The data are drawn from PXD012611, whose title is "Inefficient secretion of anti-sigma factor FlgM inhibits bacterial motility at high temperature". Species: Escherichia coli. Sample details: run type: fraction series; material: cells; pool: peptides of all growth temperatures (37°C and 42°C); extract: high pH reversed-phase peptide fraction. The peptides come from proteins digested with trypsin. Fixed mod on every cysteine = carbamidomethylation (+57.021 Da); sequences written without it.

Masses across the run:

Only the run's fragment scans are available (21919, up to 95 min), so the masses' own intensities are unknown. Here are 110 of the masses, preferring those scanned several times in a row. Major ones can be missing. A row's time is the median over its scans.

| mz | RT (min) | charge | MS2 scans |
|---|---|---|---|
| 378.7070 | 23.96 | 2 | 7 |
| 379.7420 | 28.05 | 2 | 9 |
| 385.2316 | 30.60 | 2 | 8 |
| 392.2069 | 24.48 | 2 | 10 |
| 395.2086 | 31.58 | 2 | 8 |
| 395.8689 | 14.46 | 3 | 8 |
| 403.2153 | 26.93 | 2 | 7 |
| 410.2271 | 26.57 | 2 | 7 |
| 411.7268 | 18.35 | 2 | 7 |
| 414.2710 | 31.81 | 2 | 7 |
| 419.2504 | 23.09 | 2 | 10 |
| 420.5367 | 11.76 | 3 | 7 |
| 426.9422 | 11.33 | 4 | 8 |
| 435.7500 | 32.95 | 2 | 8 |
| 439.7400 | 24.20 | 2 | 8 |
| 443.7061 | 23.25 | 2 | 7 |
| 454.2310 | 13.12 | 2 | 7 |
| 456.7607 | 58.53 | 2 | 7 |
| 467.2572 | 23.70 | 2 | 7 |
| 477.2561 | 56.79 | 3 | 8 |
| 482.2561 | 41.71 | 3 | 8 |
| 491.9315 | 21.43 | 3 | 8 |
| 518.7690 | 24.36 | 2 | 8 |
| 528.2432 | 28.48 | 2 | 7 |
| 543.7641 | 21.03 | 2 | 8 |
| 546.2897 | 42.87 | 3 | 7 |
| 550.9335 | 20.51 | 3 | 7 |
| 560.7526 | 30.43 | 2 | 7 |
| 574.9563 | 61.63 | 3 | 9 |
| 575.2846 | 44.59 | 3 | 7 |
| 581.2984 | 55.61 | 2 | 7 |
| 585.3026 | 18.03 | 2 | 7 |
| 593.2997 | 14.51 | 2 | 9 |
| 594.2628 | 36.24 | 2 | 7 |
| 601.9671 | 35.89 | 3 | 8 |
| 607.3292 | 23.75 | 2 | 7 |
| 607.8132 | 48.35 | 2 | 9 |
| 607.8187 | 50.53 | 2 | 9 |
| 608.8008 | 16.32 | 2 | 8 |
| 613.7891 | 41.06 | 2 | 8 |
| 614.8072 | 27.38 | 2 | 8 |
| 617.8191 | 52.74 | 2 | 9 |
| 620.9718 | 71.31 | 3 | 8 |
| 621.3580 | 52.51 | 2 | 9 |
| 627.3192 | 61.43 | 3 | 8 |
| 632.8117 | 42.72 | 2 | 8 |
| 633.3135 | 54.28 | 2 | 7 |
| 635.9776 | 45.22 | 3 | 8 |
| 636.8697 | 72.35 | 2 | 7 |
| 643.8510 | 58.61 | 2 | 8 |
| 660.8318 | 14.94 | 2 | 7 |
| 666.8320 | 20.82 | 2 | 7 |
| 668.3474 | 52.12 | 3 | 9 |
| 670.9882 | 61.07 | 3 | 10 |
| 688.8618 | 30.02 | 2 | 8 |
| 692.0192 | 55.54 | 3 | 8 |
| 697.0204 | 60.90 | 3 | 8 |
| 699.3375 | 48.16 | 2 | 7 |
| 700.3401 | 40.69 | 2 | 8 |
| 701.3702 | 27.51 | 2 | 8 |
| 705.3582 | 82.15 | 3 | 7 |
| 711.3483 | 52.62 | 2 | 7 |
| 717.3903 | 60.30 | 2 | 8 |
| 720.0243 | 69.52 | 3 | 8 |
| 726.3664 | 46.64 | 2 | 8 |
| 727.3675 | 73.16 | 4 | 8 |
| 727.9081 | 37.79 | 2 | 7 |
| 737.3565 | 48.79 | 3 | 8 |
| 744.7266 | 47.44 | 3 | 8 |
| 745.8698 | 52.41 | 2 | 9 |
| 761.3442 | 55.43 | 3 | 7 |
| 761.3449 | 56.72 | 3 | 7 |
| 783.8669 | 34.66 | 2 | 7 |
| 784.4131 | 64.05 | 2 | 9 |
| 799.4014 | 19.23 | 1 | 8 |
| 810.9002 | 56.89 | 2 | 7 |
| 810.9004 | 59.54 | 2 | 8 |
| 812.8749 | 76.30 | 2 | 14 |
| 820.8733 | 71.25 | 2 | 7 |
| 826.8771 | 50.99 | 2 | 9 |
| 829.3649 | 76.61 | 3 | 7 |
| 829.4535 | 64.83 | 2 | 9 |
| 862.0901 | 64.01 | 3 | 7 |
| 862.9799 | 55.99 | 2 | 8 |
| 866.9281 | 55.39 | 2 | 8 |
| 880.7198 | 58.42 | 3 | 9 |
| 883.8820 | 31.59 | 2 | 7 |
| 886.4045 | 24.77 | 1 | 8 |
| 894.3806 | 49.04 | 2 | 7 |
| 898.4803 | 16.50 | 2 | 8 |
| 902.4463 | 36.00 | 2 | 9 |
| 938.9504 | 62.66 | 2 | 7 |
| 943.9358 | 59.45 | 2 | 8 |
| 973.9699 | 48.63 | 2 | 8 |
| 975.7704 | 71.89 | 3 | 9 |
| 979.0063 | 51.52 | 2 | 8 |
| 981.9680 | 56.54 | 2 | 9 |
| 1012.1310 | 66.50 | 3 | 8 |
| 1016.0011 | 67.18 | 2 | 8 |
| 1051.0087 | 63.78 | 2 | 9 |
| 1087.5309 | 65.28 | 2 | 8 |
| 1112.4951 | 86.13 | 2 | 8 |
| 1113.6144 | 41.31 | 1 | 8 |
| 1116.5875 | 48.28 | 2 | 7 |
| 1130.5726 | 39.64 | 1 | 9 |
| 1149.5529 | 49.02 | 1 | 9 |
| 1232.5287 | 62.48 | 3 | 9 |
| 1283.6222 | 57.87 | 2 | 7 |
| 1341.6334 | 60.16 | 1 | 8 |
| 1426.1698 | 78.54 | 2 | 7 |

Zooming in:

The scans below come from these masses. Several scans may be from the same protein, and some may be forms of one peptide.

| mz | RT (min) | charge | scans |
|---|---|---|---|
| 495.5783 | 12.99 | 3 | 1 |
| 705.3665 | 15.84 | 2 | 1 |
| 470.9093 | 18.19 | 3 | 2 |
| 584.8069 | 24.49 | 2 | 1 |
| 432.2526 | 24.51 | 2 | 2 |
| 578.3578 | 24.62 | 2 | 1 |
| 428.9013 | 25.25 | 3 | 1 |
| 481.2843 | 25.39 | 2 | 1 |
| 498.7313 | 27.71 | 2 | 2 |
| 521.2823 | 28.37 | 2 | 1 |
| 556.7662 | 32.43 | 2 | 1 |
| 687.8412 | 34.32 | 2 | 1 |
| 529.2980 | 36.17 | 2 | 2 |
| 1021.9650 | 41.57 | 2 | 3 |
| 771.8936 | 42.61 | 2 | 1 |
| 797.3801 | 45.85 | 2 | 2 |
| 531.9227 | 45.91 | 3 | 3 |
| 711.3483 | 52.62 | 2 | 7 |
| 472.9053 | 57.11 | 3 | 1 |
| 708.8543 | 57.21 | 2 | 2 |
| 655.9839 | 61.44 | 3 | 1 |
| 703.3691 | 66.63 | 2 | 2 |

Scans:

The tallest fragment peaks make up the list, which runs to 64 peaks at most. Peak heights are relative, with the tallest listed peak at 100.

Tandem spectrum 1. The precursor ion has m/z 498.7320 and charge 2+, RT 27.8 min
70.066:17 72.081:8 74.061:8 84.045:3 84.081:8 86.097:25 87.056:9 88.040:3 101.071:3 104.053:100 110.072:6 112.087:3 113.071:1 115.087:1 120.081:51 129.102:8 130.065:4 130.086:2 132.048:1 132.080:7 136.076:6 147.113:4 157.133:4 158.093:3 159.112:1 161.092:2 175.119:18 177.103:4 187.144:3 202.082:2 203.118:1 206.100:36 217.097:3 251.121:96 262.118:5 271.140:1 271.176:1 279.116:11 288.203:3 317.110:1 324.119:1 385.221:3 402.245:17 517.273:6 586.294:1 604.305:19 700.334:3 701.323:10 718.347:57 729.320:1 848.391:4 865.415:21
Assigned peaks: y1 +R = 175.119; y2 +L = 288.203; y3 +N = 402.245; y4 +D = 517.273; y5 +S = 604.305; y6 +N = 718.347; y7 +F = 865.415; b2 +MF = 279.116; y1-NH3 = 158.093; y2-NH3 = 271.176; y3-NH3 = 385.221; y5-H2O = 586.294; y6-H2O = 700.334; y6-NH3 = 701.323; y7-NH3 = 848.391; a2 = 251.121; int NS = 202.082; int FN = 262.118; int NSD = 317.110; L/I immonium = 86.097; N immonium = 87.056; D immonium = 88.040; M immonium = 104.053; R-NH3 immonium = 112.087; F immonium = 120.081
Sequences that fit:
1. MFNSDNLR | near certain, 99%

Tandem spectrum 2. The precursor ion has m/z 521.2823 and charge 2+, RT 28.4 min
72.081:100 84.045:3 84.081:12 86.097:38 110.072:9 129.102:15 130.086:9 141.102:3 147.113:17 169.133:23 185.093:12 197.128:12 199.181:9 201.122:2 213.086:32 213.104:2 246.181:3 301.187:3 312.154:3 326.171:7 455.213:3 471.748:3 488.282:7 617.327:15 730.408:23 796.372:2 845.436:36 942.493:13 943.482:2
Assigned peaks: y1 +K = 147.113; y2 +V = 246.181; y4 +NQ = 488.282; y5 +E = 617.327; y6 +L = 730.408; y7 +D = 845.436; y8 +P = 942.493; y8++ = 471.748; b2 +VP = 197.128; b3 +D = 312.154; y1-H2O = 129.102; y1-NH3 = 130.086; a2 = 169.133; int PD-CO = 185.093; int PD = 213.086; int PDL = 326.171; int PDLE = 455.213; V immonium = 72.081; E-H2O immonium = 84.045; K-NH3 immonium = 84.081; L/I immonium = 86.097
Sequences that fit:
1. VPDLENQVK | near certain, 99%

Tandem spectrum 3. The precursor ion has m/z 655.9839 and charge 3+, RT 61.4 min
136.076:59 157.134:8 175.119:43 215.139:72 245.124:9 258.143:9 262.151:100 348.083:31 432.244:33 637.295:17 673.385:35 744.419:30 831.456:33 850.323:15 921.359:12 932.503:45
Assigned peaks: y4 = 432.244; y6 +LQ = 673.385; y7 +A = 744.419; y8 +S = 831.456; y9 +T = 932.503; b8 = 850.323; b9 +A = 921.359; y2-H2O = 258.143; int LT = 215.139; Y immonium = 136.076
Sequences that fit:
1. QADYGDEAALTSALQGVEK | very likely, 90%

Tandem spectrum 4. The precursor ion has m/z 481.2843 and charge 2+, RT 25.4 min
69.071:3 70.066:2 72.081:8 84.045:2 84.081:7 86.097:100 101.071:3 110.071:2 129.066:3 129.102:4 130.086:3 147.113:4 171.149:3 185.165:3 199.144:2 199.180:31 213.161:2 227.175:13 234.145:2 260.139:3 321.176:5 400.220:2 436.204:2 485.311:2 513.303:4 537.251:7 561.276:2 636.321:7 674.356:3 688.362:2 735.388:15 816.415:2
Assigned peaks: y1 +K = 147.113; y2 +S = 234.145; y3 +S = 321.176; y4 +D = 436.204; y5 +T = 537.251; y6 +V = 636.321; y7 +V = 735.388; b2 +II = 227.175; y1-H2O = 129.102; y1-NH3 = 130.086; a2 = 199.180; int VV-CO = 171.149; int IV-CO = 185.165; int VV = 199.144; int IV = 213.161; V immonium = 72.081; K-NH3 immonium = 84.081; L/I immonium = 86.097
Sequences that fit:
1. IIVVTDSSK | very likely, 90%

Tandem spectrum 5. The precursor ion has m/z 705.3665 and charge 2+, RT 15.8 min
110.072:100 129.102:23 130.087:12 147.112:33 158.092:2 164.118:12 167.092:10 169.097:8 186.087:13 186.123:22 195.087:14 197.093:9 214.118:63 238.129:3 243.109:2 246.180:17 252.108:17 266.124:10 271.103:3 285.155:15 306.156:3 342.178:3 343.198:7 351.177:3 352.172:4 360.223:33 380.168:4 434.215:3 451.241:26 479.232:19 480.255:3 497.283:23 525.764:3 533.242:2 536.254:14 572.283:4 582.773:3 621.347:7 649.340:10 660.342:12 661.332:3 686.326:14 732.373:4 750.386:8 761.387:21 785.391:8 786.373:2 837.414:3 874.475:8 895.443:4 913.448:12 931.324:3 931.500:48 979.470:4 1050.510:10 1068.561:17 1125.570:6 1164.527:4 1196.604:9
Assigned peaks: y1 +K = 147.112; y2 +V = 246.180; y3 +N = 360.223; y4 +H = 497.283; y5 +Y = 660.342; y6 +T = 761.387; y7 +L = 874.475; y8 +G = 931.500; y9 +H = 1068.561; y10 +G = 1125.570; y11 +A = 1196.604; b2 +VN = 214.118; b3 +A = 285.155; b4 +G = 342.178; b5 +H = 479.232; b6 +G = 536.254; b7 +L = 649.340; b8 +T = 750.386; b9 +Y = 913.448; b10 +H = 1050.510; b10++ = 525.764; b11++ +N = 582.773; y1-H2O = 129.102; y1-NH3 = 130.087; y3-NH3 = 343.198; y4-NH3 = 480.255; b2-NH3 = 197.093; b8-H2O = 732.373; b9-H2O = 895.443; a2 = 186.123; a5 = 451.241; a7 = 621.347; int NA-CO = 158.092; int GH-CO = 167.092; int NA = 186.087; int GH = 195.087; int NAG = 243.109; int HN = 252.108; int AGH = 266.124; int HNV = 351.177; int NAGH = 380.168; H immonium = 110.072
Sequences that fit:
1. VNAGHGLTYHNVK | near certain, 99%

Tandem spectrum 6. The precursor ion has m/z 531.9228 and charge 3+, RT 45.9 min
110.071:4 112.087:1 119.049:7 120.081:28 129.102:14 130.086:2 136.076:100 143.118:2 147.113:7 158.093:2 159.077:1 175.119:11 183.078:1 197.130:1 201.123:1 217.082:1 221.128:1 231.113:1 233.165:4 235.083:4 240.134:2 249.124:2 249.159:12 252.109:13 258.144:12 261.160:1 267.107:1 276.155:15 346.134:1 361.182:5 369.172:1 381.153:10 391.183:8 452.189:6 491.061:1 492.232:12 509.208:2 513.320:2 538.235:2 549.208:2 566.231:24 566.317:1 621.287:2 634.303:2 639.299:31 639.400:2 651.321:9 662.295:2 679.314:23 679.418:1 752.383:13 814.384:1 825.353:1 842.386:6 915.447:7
Assigned peaks: y1 +K = 147.113; y2 +E = 276.155; y3 +D = 391.183; y4 +T = 492.232; y5 +F = 639.299; y6 +L = 752.383; y7 +Y = 915.447; b2 +NH = 252.109; b3 +E = 381.153; b4 +A = 452.189; b5 +G = 509.208; b6 +G = 566.231; b7 +I = 679.314; b8 +Y = 842.386; y1-H2O = 129.102; y1-NH3 = 130.086; y2-H2O = 258.144; y5-H2O = 621.287; b2-NH3 = 235.083; b6-NH3 = 549.208; b7-NH3 = 662.295; b8-NH3 = 825.353; a6 = 538.235; a7 = 651.321; a8 = 814.384; int TD = 217.082; int FT-CO = 221.128; int FT-H2O = 231.113; int LF-CO = 233.165; int FT = 249.124; int LF = 261.160; int HE = 267.107; H immonium = 110.071; F immonium = 120.081; Y immonium = 136.076
Sequences that fit:
1. NHEAGGIYLFTDEK | near certain, 99%

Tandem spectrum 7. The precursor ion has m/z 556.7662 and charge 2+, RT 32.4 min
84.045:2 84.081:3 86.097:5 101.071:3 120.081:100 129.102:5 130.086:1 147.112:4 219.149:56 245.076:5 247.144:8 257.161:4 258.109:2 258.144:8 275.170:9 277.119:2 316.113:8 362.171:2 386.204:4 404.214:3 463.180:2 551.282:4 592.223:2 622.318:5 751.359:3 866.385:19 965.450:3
Assigned peaks: y1 +K = 147.112; y2 +Q = 275.170; y3 +E = 404.214; y4 +F = 551.282; y5 +A = 622.318; y6 +E = 751.359; y7 +D = 866.385; y8 +V = 965.450; b2 +FV = 247.144; b3 +D = 362.171; y1-H2O = 129.102; y1-NH3 = 130.086; y2-H2O = 257.161; y2-NH3 = 258.144; y3-H2O = 386.204; a2 = 219.149; int DE = 245.076; int EQ = 258.109; int FE = 277.119; int DEA = 316.113; int DEAF = 463.180; E-H2O immonium = 84.045; K-NH3 immonium = 84.081; Q immonium = 101.071; F immonium = 120.081
Sequences that fit:
1. FVDEAFEQK | near certain, 99%

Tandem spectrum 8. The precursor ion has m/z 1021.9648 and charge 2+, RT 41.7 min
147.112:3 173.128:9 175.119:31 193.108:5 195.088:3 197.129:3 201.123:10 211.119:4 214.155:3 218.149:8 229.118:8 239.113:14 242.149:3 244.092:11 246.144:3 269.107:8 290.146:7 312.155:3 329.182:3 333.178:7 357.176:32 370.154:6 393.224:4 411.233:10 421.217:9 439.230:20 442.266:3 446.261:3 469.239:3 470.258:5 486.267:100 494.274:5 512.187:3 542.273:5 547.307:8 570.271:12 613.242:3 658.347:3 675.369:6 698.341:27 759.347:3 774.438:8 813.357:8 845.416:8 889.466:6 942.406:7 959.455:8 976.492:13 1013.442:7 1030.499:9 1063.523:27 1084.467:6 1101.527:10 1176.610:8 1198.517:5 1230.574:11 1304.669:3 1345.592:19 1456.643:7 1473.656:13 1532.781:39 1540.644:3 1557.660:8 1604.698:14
Assigned peaks: y1 +R = 175.119; y2 +D = 290.146; y4 +PV = 486.267; y7 +FPD = 845.416; y8 +N = 959.455; y9 +A = 1030.499; y10 +A = 1101.527; y11 +E = 1230.574; y13 +QD = 1473.656; y14 +M = 1604.698; b2 +TV = 201.123; b4 +TH = 439.230; b5 +M = 570.271; b7 +QD = 813.357; b8 +E = 942.406; b9 +A = 1013.442; b10 +A = 1084.467; b11 +N = 1198.517; b12 +F = 1345.592; b14 +PD = 1557.660; y4-NH3 = 469.239; y10-H2O++ = 542.273; y13-NH3 = 1456.643; b4-H2O = 421.217; b14-NH3 = 1540.644; a2 = 173.128; a4 = 411.233; int PV = 197.129; int TH-CO = 211.119; int TH = 239.113; int QD = 244.092; int HM = 269.107; int DPV = 312.155; int THM = 370.154
Sequences that fit:
1. TVTHMQDEAANFPDPVDR | near certain, 99%

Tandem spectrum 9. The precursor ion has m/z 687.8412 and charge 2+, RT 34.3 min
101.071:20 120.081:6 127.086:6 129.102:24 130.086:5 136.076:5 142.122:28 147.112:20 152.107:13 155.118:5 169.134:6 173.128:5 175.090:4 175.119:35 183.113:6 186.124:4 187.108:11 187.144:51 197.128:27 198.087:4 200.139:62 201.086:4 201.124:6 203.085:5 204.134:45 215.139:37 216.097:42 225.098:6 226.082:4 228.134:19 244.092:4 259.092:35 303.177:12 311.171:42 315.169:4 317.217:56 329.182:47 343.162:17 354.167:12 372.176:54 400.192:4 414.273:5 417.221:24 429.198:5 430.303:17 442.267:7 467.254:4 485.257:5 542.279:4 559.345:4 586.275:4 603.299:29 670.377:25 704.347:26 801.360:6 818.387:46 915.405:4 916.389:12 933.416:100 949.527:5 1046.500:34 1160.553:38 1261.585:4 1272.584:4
Assigned peaks: y1 +R = 175.119; y2 +Q = 303.177; y3 +N = 417.221; y4 +W = 603.299; y5 +T = 704.347; y6 +N = 818.387; y7 +D = 933.416; y8 +I = 1046.500; y9 +N = 1160.553; y10 +T = 1261.585; b2 +LT = 215.139; b3 +N = 329.182; b4 +I = 442.267; y3-NH3 = 400.192; y4-NH3 = 586.275; y6-NH3 = 801.360; y7-H2O = 915.405; y7-NH3 = 916.389; b2-H2O = 197.128; b3-H2O = 311.171; a2 = 187.144; a4 = 414.273; int TN-H2O = 198.087; int NI-CO = 200.139; int TN = 216.097; int NI = 228.134; int NID = 343.162; Q immonium = 101.071
Sequences that fit:
1. LTNIDNTWNQR | near certain, 99%

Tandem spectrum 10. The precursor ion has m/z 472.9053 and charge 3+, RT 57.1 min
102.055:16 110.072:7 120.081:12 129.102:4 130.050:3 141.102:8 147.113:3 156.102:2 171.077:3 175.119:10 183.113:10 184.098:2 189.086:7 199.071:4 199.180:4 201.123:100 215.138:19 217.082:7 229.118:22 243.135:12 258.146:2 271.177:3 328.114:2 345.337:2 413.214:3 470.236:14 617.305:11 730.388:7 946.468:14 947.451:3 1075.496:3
Assigned peaks: y1 +K = 147.113; y3 +HE = 413.214; y4 +G = 470.236; y5 +F = 617.305; y6 +L = 730.388; y8 +SE = 946.468; y9 +E = 1075.496; b2 +DL = 229.118; y1-H2O = 129.102; y2-H2O = 258.146; a2 = 201.123; int ES-CO = 189.086; int ES-H2O = 199.071; int IE-CO = 215.138; int ES = 217.082; int IE = 243.135; E immonium = 102.055; H immonium = 110.072; F immonium = 120.081
Sequences that fit:
1. DLIESELFGHEK | near certain, 99%

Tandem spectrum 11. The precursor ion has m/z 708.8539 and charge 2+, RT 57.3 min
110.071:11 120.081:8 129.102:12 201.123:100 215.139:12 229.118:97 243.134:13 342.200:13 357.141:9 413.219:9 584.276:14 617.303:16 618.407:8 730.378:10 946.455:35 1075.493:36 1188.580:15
Same neutral mass as scan 10, in a different charge state and at about the same time. The peaks in common include scan 10's b2, y3, y5, y6, y8 and y9.
Assigned peaks: y3 +HEK = 413.219; y5 +FG = 617.303; y6 +L = 730.378; y8 +SE = 946.455; y9 +E = 1075.493; y10 +I = 1188.580; b2 +DL = 229.118; b3 +I = 342.200; y1-H2O = 129.102; a2 = 201.123; int IE-CO = 215.139; int IE = 243.134; H immonium = 110.071; F immonium = 120.081
Sequences that fit:
1. DLIESELFGHEK | near certain, 99%

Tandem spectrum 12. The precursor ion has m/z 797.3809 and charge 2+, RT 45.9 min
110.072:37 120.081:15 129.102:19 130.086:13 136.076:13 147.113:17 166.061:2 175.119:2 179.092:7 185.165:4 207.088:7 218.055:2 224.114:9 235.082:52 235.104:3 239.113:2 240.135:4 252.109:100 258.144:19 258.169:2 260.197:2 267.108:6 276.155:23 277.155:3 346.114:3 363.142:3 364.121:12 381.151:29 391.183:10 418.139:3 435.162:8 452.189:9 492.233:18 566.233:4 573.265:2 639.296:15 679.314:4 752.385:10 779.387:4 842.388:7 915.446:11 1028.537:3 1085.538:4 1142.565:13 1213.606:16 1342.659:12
Same neutral mass as scan 6, at another charge and at about the same time. Shared peaks include that scan's b8, y1, y2, y3, y4, y5, y6 and y7.
Assigned peaks: y1 +K = 147.113; y2 +E = 276.155; y3 +D = 391.183; y4 +T = 492.233; y5 +F = 639.296; y6 +L = 752.385; y7 +Y = 915.446; y8 +I = 1028.537; y9 +G = 1085.538; y10 +G = 1142.565; y11 +A = 1213.606; y12 +E = 1342.659; b2 +NH = 252.109; b3 +E = 381.151; b4 +A = 452.189; b6 +GG = 566.233; b7 +I = 679.314; b8 +Y = 842.388; y1-H2O = 129.102; y1-NH3 = 130.086; y2-H2O = 258.144; b2-NH3 = 235.082; b3-H2O = 363.142; b3-NH3 = 364.121; b4-NH3 = 435.162; a2 = 224.114; int HE-CO = 239.113; int HE = 267.108; int IY = 277.155; H immonium = 110.072; F immonium = 120.081; Y immonium = 136.076
Sequences that fit:
1. NHEAGGIYLFTDEK | near certain, 99%

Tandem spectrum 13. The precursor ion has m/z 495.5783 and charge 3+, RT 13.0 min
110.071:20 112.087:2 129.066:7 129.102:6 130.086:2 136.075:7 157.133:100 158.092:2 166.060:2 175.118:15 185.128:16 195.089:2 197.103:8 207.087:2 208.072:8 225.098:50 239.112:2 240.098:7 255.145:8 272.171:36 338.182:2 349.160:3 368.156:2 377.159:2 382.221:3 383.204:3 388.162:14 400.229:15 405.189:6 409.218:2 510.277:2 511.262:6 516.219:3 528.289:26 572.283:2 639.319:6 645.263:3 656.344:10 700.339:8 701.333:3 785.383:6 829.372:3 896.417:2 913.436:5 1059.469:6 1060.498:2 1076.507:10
Assigned peaks: y1 +R = 175.118; y2 +P = 272.171; y3 +Q = 400.229; y4 +Q = 528.289; y5 +Q = 656.344; y6 +E = 785.383; y7 +Q = 913.436; y8 +Y = 1076.507; b2 +AI = 185.128; b4 +SH = 409.218; b5 +Y = 572.283; b6 +Q = 700.339; b7 +E = 829.372; y1-NH3 = 158.092; y2-NH3 = 255.145; y3-H2O = 382.221; y3-NH3 = 383.204; y4-H2O = 510.277; y4-NH3 = 511.262; y5-NH3 = 639.319; y7-NH3 = 896.417; a2 = 157.133; int SH-CO = 197.103; int SH-H2O = 207.087; int SH = 225.098; int ISH = 338.182; int SHY = 388.162; int SHYQ = 516.219; H immonium = 110.071; R-NH3 immonium = 112.087; Y immonium = 136.075
Sequences that fit:
1. AISHYQEQQQPR | near certain, 99%

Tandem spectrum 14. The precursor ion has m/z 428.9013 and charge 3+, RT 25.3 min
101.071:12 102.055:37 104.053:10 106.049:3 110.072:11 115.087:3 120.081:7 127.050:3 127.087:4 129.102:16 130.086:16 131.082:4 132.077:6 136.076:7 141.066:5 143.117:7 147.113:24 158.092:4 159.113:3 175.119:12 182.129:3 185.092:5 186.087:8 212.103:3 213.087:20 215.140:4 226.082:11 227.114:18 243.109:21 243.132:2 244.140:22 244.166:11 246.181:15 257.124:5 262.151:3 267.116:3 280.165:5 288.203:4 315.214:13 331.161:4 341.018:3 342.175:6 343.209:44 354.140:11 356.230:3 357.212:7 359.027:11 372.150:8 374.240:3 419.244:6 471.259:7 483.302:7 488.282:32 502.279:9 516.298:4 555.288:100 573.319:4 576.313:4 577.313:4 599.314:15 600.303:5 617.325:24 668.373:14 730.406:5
Compared with scan 2, this peptide measures about 243.13 Da heavier. The peaks in common include scan 2's y1, y2, y4, y5 and y6. Moved by the same mass: scan 2's b3 to 555.288 (b5 here).
Assigned peaks: y1 +K = 147.113; y2 +V = 246.181; y3 +Q = 374.240; y4 +N = 488.282; y5 +E = 617.325; y6 +L = 730.406; b2 +SR = 244.140; b3 +V = 343.209; b5 +PD = 555.288; b6 +L = 668.373; y1-H2O = 129.102; y1-NH3 = 130.086; y3-H2O = 356.230; y3-NH3 = 357.212; y4-NH3 = 471.259; y5-H2O = 599.314; y5-NH3 = 600.303; b2-NH3 = 227.114; a3 = 315.214; int PD-CO = 185.092; int PD = 213.087; int LE-CO = 215.140; int NQ = 243.109; int LE = 243.132; int NQV = 342.175; int ENQ-H2O = 354.140; int ENQ = 372.150; Q immonium = 101.071; E immonium = 102.055
Sequences that fit:
1. SRVPDLENQVK | near certain, 99%

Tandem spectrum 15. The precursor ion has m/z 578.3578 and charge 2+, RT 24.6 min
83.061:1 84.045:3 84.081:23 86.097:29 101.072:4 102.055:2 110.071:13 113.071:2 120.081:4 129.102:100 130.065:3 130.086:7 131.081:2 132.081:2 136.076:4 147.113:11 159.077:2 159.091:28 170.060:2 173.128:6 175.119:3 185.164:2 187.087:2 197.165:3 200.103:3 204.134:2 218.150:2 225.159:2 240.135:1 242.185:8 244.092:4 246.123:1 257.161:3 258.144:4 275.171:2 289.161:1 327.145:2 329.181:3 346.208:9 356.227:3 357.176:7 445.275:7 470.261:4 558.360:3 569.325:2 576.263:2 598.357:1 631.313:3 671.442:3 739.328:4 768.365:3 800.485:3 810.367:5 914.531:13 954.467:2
Assigned peaks: y1 +K = 147.113; y2 +Q = 275.171; y3 +A = 346.208; y4 +V = 445.275; y5 +I = 558.360; y6 +L = 671.442; y7 +E = 800.485; y8 +N = 914.531; b2 +LK = 242.185; b3 +N = 356.227; b5 +EL = 598.357; y1-H2O = 129.102; y1-NH3 = 130.086; y2-H2O = 257.161; y2-NH3 = 258.144; y3-NH3 = 329.181; b2-NH3 = 225.159; int NEL = 357.176; int NELI = 470.261; E-H2O immonium = 84.045; K-NH3 immonium = 84.081; L/I immonium = 86.097; Q immonium = 101.072; E immonium = 102.055
Sequences that fit:
1. LKNELIVAQK | near certain, 99%

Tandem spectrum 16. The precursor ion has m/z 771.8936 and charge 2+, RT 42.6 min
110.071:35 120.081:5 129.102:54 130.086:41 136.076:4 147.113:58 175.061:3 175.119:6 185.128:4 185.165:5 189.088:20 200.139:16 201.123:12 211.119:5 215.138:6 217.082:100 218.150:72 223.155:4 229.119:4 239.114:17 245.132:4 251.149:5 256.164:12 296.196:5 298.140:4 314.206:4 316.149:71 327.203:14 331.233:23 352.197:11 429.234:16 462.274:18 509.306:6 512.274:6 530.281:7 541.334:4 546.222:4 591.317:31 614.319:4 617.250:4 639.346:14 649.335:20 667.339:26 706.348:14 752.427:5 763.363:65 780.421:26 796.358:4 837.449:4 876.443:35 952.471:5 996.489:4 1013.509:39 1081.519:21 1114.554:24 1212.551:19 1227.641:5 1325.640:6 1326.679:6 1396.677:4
Assigned peaks: no assignments
Sequences that fit: unidentified

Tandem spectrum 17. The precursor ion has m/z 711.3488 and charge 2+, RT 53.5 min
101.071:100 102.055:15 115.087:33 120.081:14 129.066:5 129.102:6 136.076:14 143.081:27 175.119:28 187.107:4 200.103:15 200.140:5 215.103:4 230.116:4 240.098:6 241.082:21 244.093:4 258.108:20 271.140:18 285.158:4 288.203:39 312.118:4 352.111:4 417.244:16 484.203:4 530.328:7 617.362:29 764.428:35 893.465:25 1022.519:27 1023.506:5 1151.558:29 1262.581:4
Assigned peaks: y1 +R = 175.119; y2 +L = 288.203; y3 +E = 417.244; y4 +L = 530.328; y5 +S = 617.362; y6 +F = 764.428; y7 +E = 893.465; y8 +E = 1022.519; y9 +E = 1151.558; b2 +AA = 143.081; b3 +Q = 271.140; y10-NH3 = 1262.581; a2 = 115.087; int AQ = 200.103; int QE-H2O = 240.098; int QE = 258.108; Q immonium = 101.071; E immonium = 102.055; F immonium = 120.081
Sequences that fit:
1. AAQEEEFSLELR | near certain, 99%

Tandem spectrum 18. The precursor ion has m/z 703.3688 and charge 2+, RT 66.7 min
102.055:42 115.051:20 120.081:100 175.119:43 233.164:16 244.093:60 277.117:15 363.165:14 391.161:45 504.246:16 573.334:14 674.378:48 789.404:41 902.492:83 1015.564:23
Assigned peaks: y1 +R = 175.119; y5 = 573.334; y6 +T = 674.378; y7 +D = 789.404; y8 +I = 902.492; y9 +I = 1015.564; b2 +GG = 115.051; b3 +E = 244.093; b4 +F = 391.161; b5 +I = 504.246; a4 = 363.165; int EF = 277.117; E immonium = 102.055; F immonium = 120.081
Sequences that fit:
1. GGEFIIDTVEAVR | near certain, 99%

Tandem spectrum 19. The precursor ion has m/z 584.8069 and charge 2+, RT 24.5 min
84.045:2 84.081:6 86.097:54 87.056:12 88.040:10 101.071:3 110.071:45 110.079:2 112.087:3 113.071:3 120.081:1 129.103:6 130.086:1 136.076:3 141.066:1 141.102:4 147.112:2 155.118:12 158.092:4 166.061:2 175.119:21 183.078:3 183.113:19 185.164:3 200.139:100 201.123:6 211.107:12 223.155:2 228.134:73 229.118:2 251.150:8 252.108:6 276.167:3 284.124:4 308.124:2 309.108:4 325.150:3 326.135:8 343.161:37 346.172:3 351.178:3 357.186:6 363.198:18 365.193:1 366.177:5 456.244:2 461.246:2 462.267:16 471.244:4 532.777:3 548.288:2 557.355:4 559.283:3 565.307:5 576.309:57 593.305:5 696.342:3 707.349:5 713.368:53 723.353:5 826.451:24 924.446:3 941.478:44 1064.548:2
Assigned peaks: y1 +R = 175.119; y2 +T = 276.167; y3 +S = 363.198; y4 +V = 462.267; y5 +N = 576.309; y6 +H = 713.368; y6++ = 357.186; y7 +L = 826.451; y8 +D = 941.478; y8++ = 471.244; b2 +NL = 228.134; b3 +D = 343.161; b4 +L = 456.244; b5 +H = 593.305; b6 +N = 707.349; y1-NH3 = 158.092; y3-NH3 = 346.172; y5-NH3 = 559.283; y6-NH3 = 696.342; y8-NH3 = 924.446; b2-NH3 = 211.107; b3-H2O = 325.150; b3-NH3 = 326.135; a1 = 87.056; a2 = 200.139; a5 = 565.307; int LD-CO = 201.123; int LH-CO = 223.155; int LD = 229.118; int LH = 251.150; int HN = 252.108; int HNV = 351.178; int LHN = 365.193; int DLH = 366.177; L/I immonium = 86.097; D immonium = 88.040; H immonium = 110.071; R-NH3 immonium = 112.087
Sequences that fit:
1. NLDLHNVSTR | near certain, 99%

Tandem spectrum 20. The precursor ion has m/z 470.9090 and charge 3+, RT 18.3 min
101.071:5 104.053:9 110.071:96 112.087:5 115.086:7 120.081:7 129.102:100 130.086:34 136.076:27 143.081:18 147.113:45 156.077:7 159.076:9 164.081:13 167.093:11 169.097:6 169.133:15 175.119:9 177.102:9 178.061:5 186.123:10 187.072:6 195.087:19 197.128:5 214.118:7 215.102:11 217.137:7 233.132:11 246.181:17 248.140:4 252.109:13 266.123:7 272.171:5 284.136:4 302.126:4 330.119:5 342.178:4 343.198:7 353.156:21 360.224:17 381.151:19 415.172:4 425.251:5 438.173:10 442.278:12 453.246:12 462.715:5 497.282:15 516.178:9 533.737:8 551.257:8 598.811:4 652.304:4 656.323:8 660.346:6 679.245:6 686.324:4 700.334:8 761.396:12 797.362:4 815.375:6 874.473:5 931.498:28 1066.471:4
Compared with scan 5, the neutral mass is about 0.99 Da heavier. Shared peaks include that scan's y1, y2, y3, y4, y5, y6, y7 and y8. Shifted by that mass: scan 5's b2 to 215.102.
Assigned peaks: y1 +K = 147.113; y2 +V = 246.181; y3 +N = 360.224; y4 +H = 497.282; y5 +Y = 660.346; y6 +T = 761.396; y7 +L = 874.473; y8 +G = 931.498; y11++ +AGH = 598.811; y12++ +N(+0.98) = 656.323; b2 +VN(+0.98) = 215.102; y1-H2O = 129.102; y1-NH3 = 130.086; y3-NH3 = 343.198; int N(+0.98)A-CO = 159.076; int GH-CO = 167.093; int NV-CO = 186.123; int N(+0.98)A = 187.072; int GH = 195.087; int NV = 214.118; int HN = 252.109; int AGH = 266.123; int N(+0.98)AGH = 381.151; int YHN = 415.172; H immonium = 110.071; Y immonium = 136.076
Sequences that fit:
1. VN(+0.98)AGHGLTYHNVK | near certain, 99%

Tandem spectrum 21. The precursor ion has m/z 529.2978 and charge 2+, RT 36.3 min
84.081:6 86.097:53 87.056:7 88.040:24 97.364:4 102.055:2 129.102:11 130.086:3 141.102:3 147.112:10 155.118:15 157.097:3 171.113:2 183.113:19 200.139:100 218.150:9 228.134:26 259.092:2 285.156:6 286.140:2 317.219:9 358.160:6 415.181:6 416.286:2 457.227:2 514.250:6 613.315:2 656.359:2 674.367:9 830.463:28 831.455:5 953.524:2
Assigned peaks: y1 +K = 147.112; y2 +A = 218.150; y3 +V = 317.219; y4 +V = 416.286; y6 +EE = 674.367; y8 +GV = 830.463; b2 +NL = 228.134; b3 +G = 285.156; y1-H2O = 129.102; y1-NH3 = 130.086; y6-H2O = 656.359; a1 = 87.056; a2 = 200.139; int GV = 157.097; int LG = 171.113; int EE = 259.092; int GVE = 286.140; int VEE = 358.160; int GVEE = 415.181; int VEEV = 457.227; K-NH3 immonium = 84.081; L/I immonium = 86.097; E immonium = 102.055
Sequences that fit:
1. NLGVEEVVAK | near certain, 99%

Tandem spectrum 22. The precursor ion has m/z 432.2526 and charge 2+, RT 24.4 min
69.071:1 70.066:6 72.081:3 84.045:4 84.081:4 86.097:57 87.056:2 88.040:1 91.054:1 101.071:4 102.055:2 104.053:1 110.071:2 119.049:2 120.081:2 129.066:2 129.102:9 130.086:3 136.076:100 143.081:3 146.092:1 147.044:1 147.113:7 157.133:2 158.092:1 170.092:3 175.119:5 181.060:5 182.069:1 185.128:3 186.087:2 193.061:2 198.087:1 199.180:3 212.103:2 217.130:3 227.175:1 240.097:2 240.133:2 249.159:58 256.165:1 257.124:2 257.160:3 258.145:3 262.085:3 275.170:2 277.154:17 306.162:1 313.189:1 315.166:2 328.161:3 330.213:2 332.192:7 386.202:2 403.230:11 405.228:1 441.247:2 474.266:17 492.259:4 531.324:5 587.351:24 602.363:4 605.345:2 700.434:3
Assigned peaks: y1 +K = 147.113; y2 +Q = 275.170; y3 +G = 332.192; y4 +A = 403.230; y5 +A = 474.266; y6 +I = 587.351; y7 +L = 700.434; b2 +YL = 277.154; y1-H2O = 129.102; y1-NH3 = 130.086; y2-H2O = 257.160; y2-NH3 = 258.145; y3-NH3 = 315.166; y4-NH3 = 386.202; a2 = 249.159; int AG = 129.066; int AA = 143.081; int IA-CO = 157.133; int GQ-CO = 158.092; int IA = 185.128; int GQ = 186.087; int LI-CO = 199.180; int LI = 227.175; int IAA = 256.165; int AGQ = 257.124; int IAAG = 313.189; int AAGQ = 328.161; Q-NH3 immonium = 84.045; K-NH3 immonium = 84.081; L/I immonium = 86.097; Q immonium = 101.071; Y immonium = 136.076
Sequences that fit:
1. YLIAAGQK | near certain, 99%

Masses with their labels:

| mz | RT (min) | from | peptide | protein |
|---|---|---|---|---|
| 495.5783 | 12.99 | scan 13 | AISHYQEQQQPR | glnG |
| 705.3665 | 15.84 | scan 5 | VNAGHGLTYHNVK | pdxJ |
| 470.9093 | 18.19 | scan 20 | VN(+0.98)AGHGLTYHNVK | pdxJ |
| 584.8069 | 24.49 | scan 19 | NLDLHNVSTR | pcm |
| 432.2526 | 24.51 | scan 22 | YLIAAGQK | pgl |
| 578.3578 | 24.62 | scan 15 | LKNELIVAQK | ygiM |
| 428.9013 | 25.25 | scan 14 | SRVPDLENQVK | ygiM |
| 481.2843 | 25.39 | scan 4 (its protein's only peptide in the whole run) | IIVVTDSSK | agaR (rests on one peptide) |
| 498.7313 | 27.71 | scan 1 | MFNSDNLR | hdhA |
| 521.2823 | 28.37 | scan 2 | VPDLENQVK | ygiM |
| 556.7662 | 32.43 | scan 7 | FVDEAFEQK | pcm |
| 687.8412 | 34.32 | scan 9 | LTNIDNTWNQR | ygiM |
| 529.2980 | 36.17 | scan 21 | NLGVEEVVAK | ydhR |
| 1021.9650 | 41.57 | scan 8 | TVTHMQDEAANFPDPVDR | dksA |
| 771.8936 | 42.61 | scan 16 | unknown | - |
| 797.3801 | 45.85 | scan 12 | NHEAGGIYLFTDEK | ydhR |
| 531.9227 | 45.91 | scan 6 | NHEAGGIYLFTDEK | ydhR |
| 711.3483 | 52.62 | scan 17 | AAQEEEFSLELR | dksA |
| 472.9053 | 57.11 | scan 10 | DLIESELFGHEK | glnG |
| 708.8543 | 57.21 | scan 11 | DLIESELFGHEK | glnG |
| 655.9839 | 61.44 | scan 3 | QADYGDEAALTSALQGVEK | qorB |
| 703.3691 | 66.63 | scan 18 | GGEFIIDTVEAVR | pcm |

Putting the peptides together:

- Scans 2, 9, 14 and 15: 4 peptides of Uncharacterized protein YgiM (ygiM, P0ADU0). These scans cover residues 93-103, 109-119 and 144-153 of its 206 residues.
- Scans 6, 12 and 21: 2 peptides of Putative monooxygenase YdhR (ydhR, P0ACX3). These scans cover residues 47-60 and 75-84 of its 101 residues.
- Scans 7, 18 and 19: 3 peptides of Protein-L-isoaspartate O-methyltransferase (pcm, P0A7A6). These scans cover residues 35-43, 119-128 and 186-198 of its 208 residues.
- Scans 8 and 17: 2 peptides of RNA polymerase-binding transcription factor DksA (dksA, P0ABS3). These scans cover residues 58-87 of its 151 residues.
- Scans 10, 11 and 13: 2 peptides of DNA-binding transcriptional regulator NtrC (glnG, P0AFB9). These scans cover residues 118-129 and 203-214 of its 469 residues.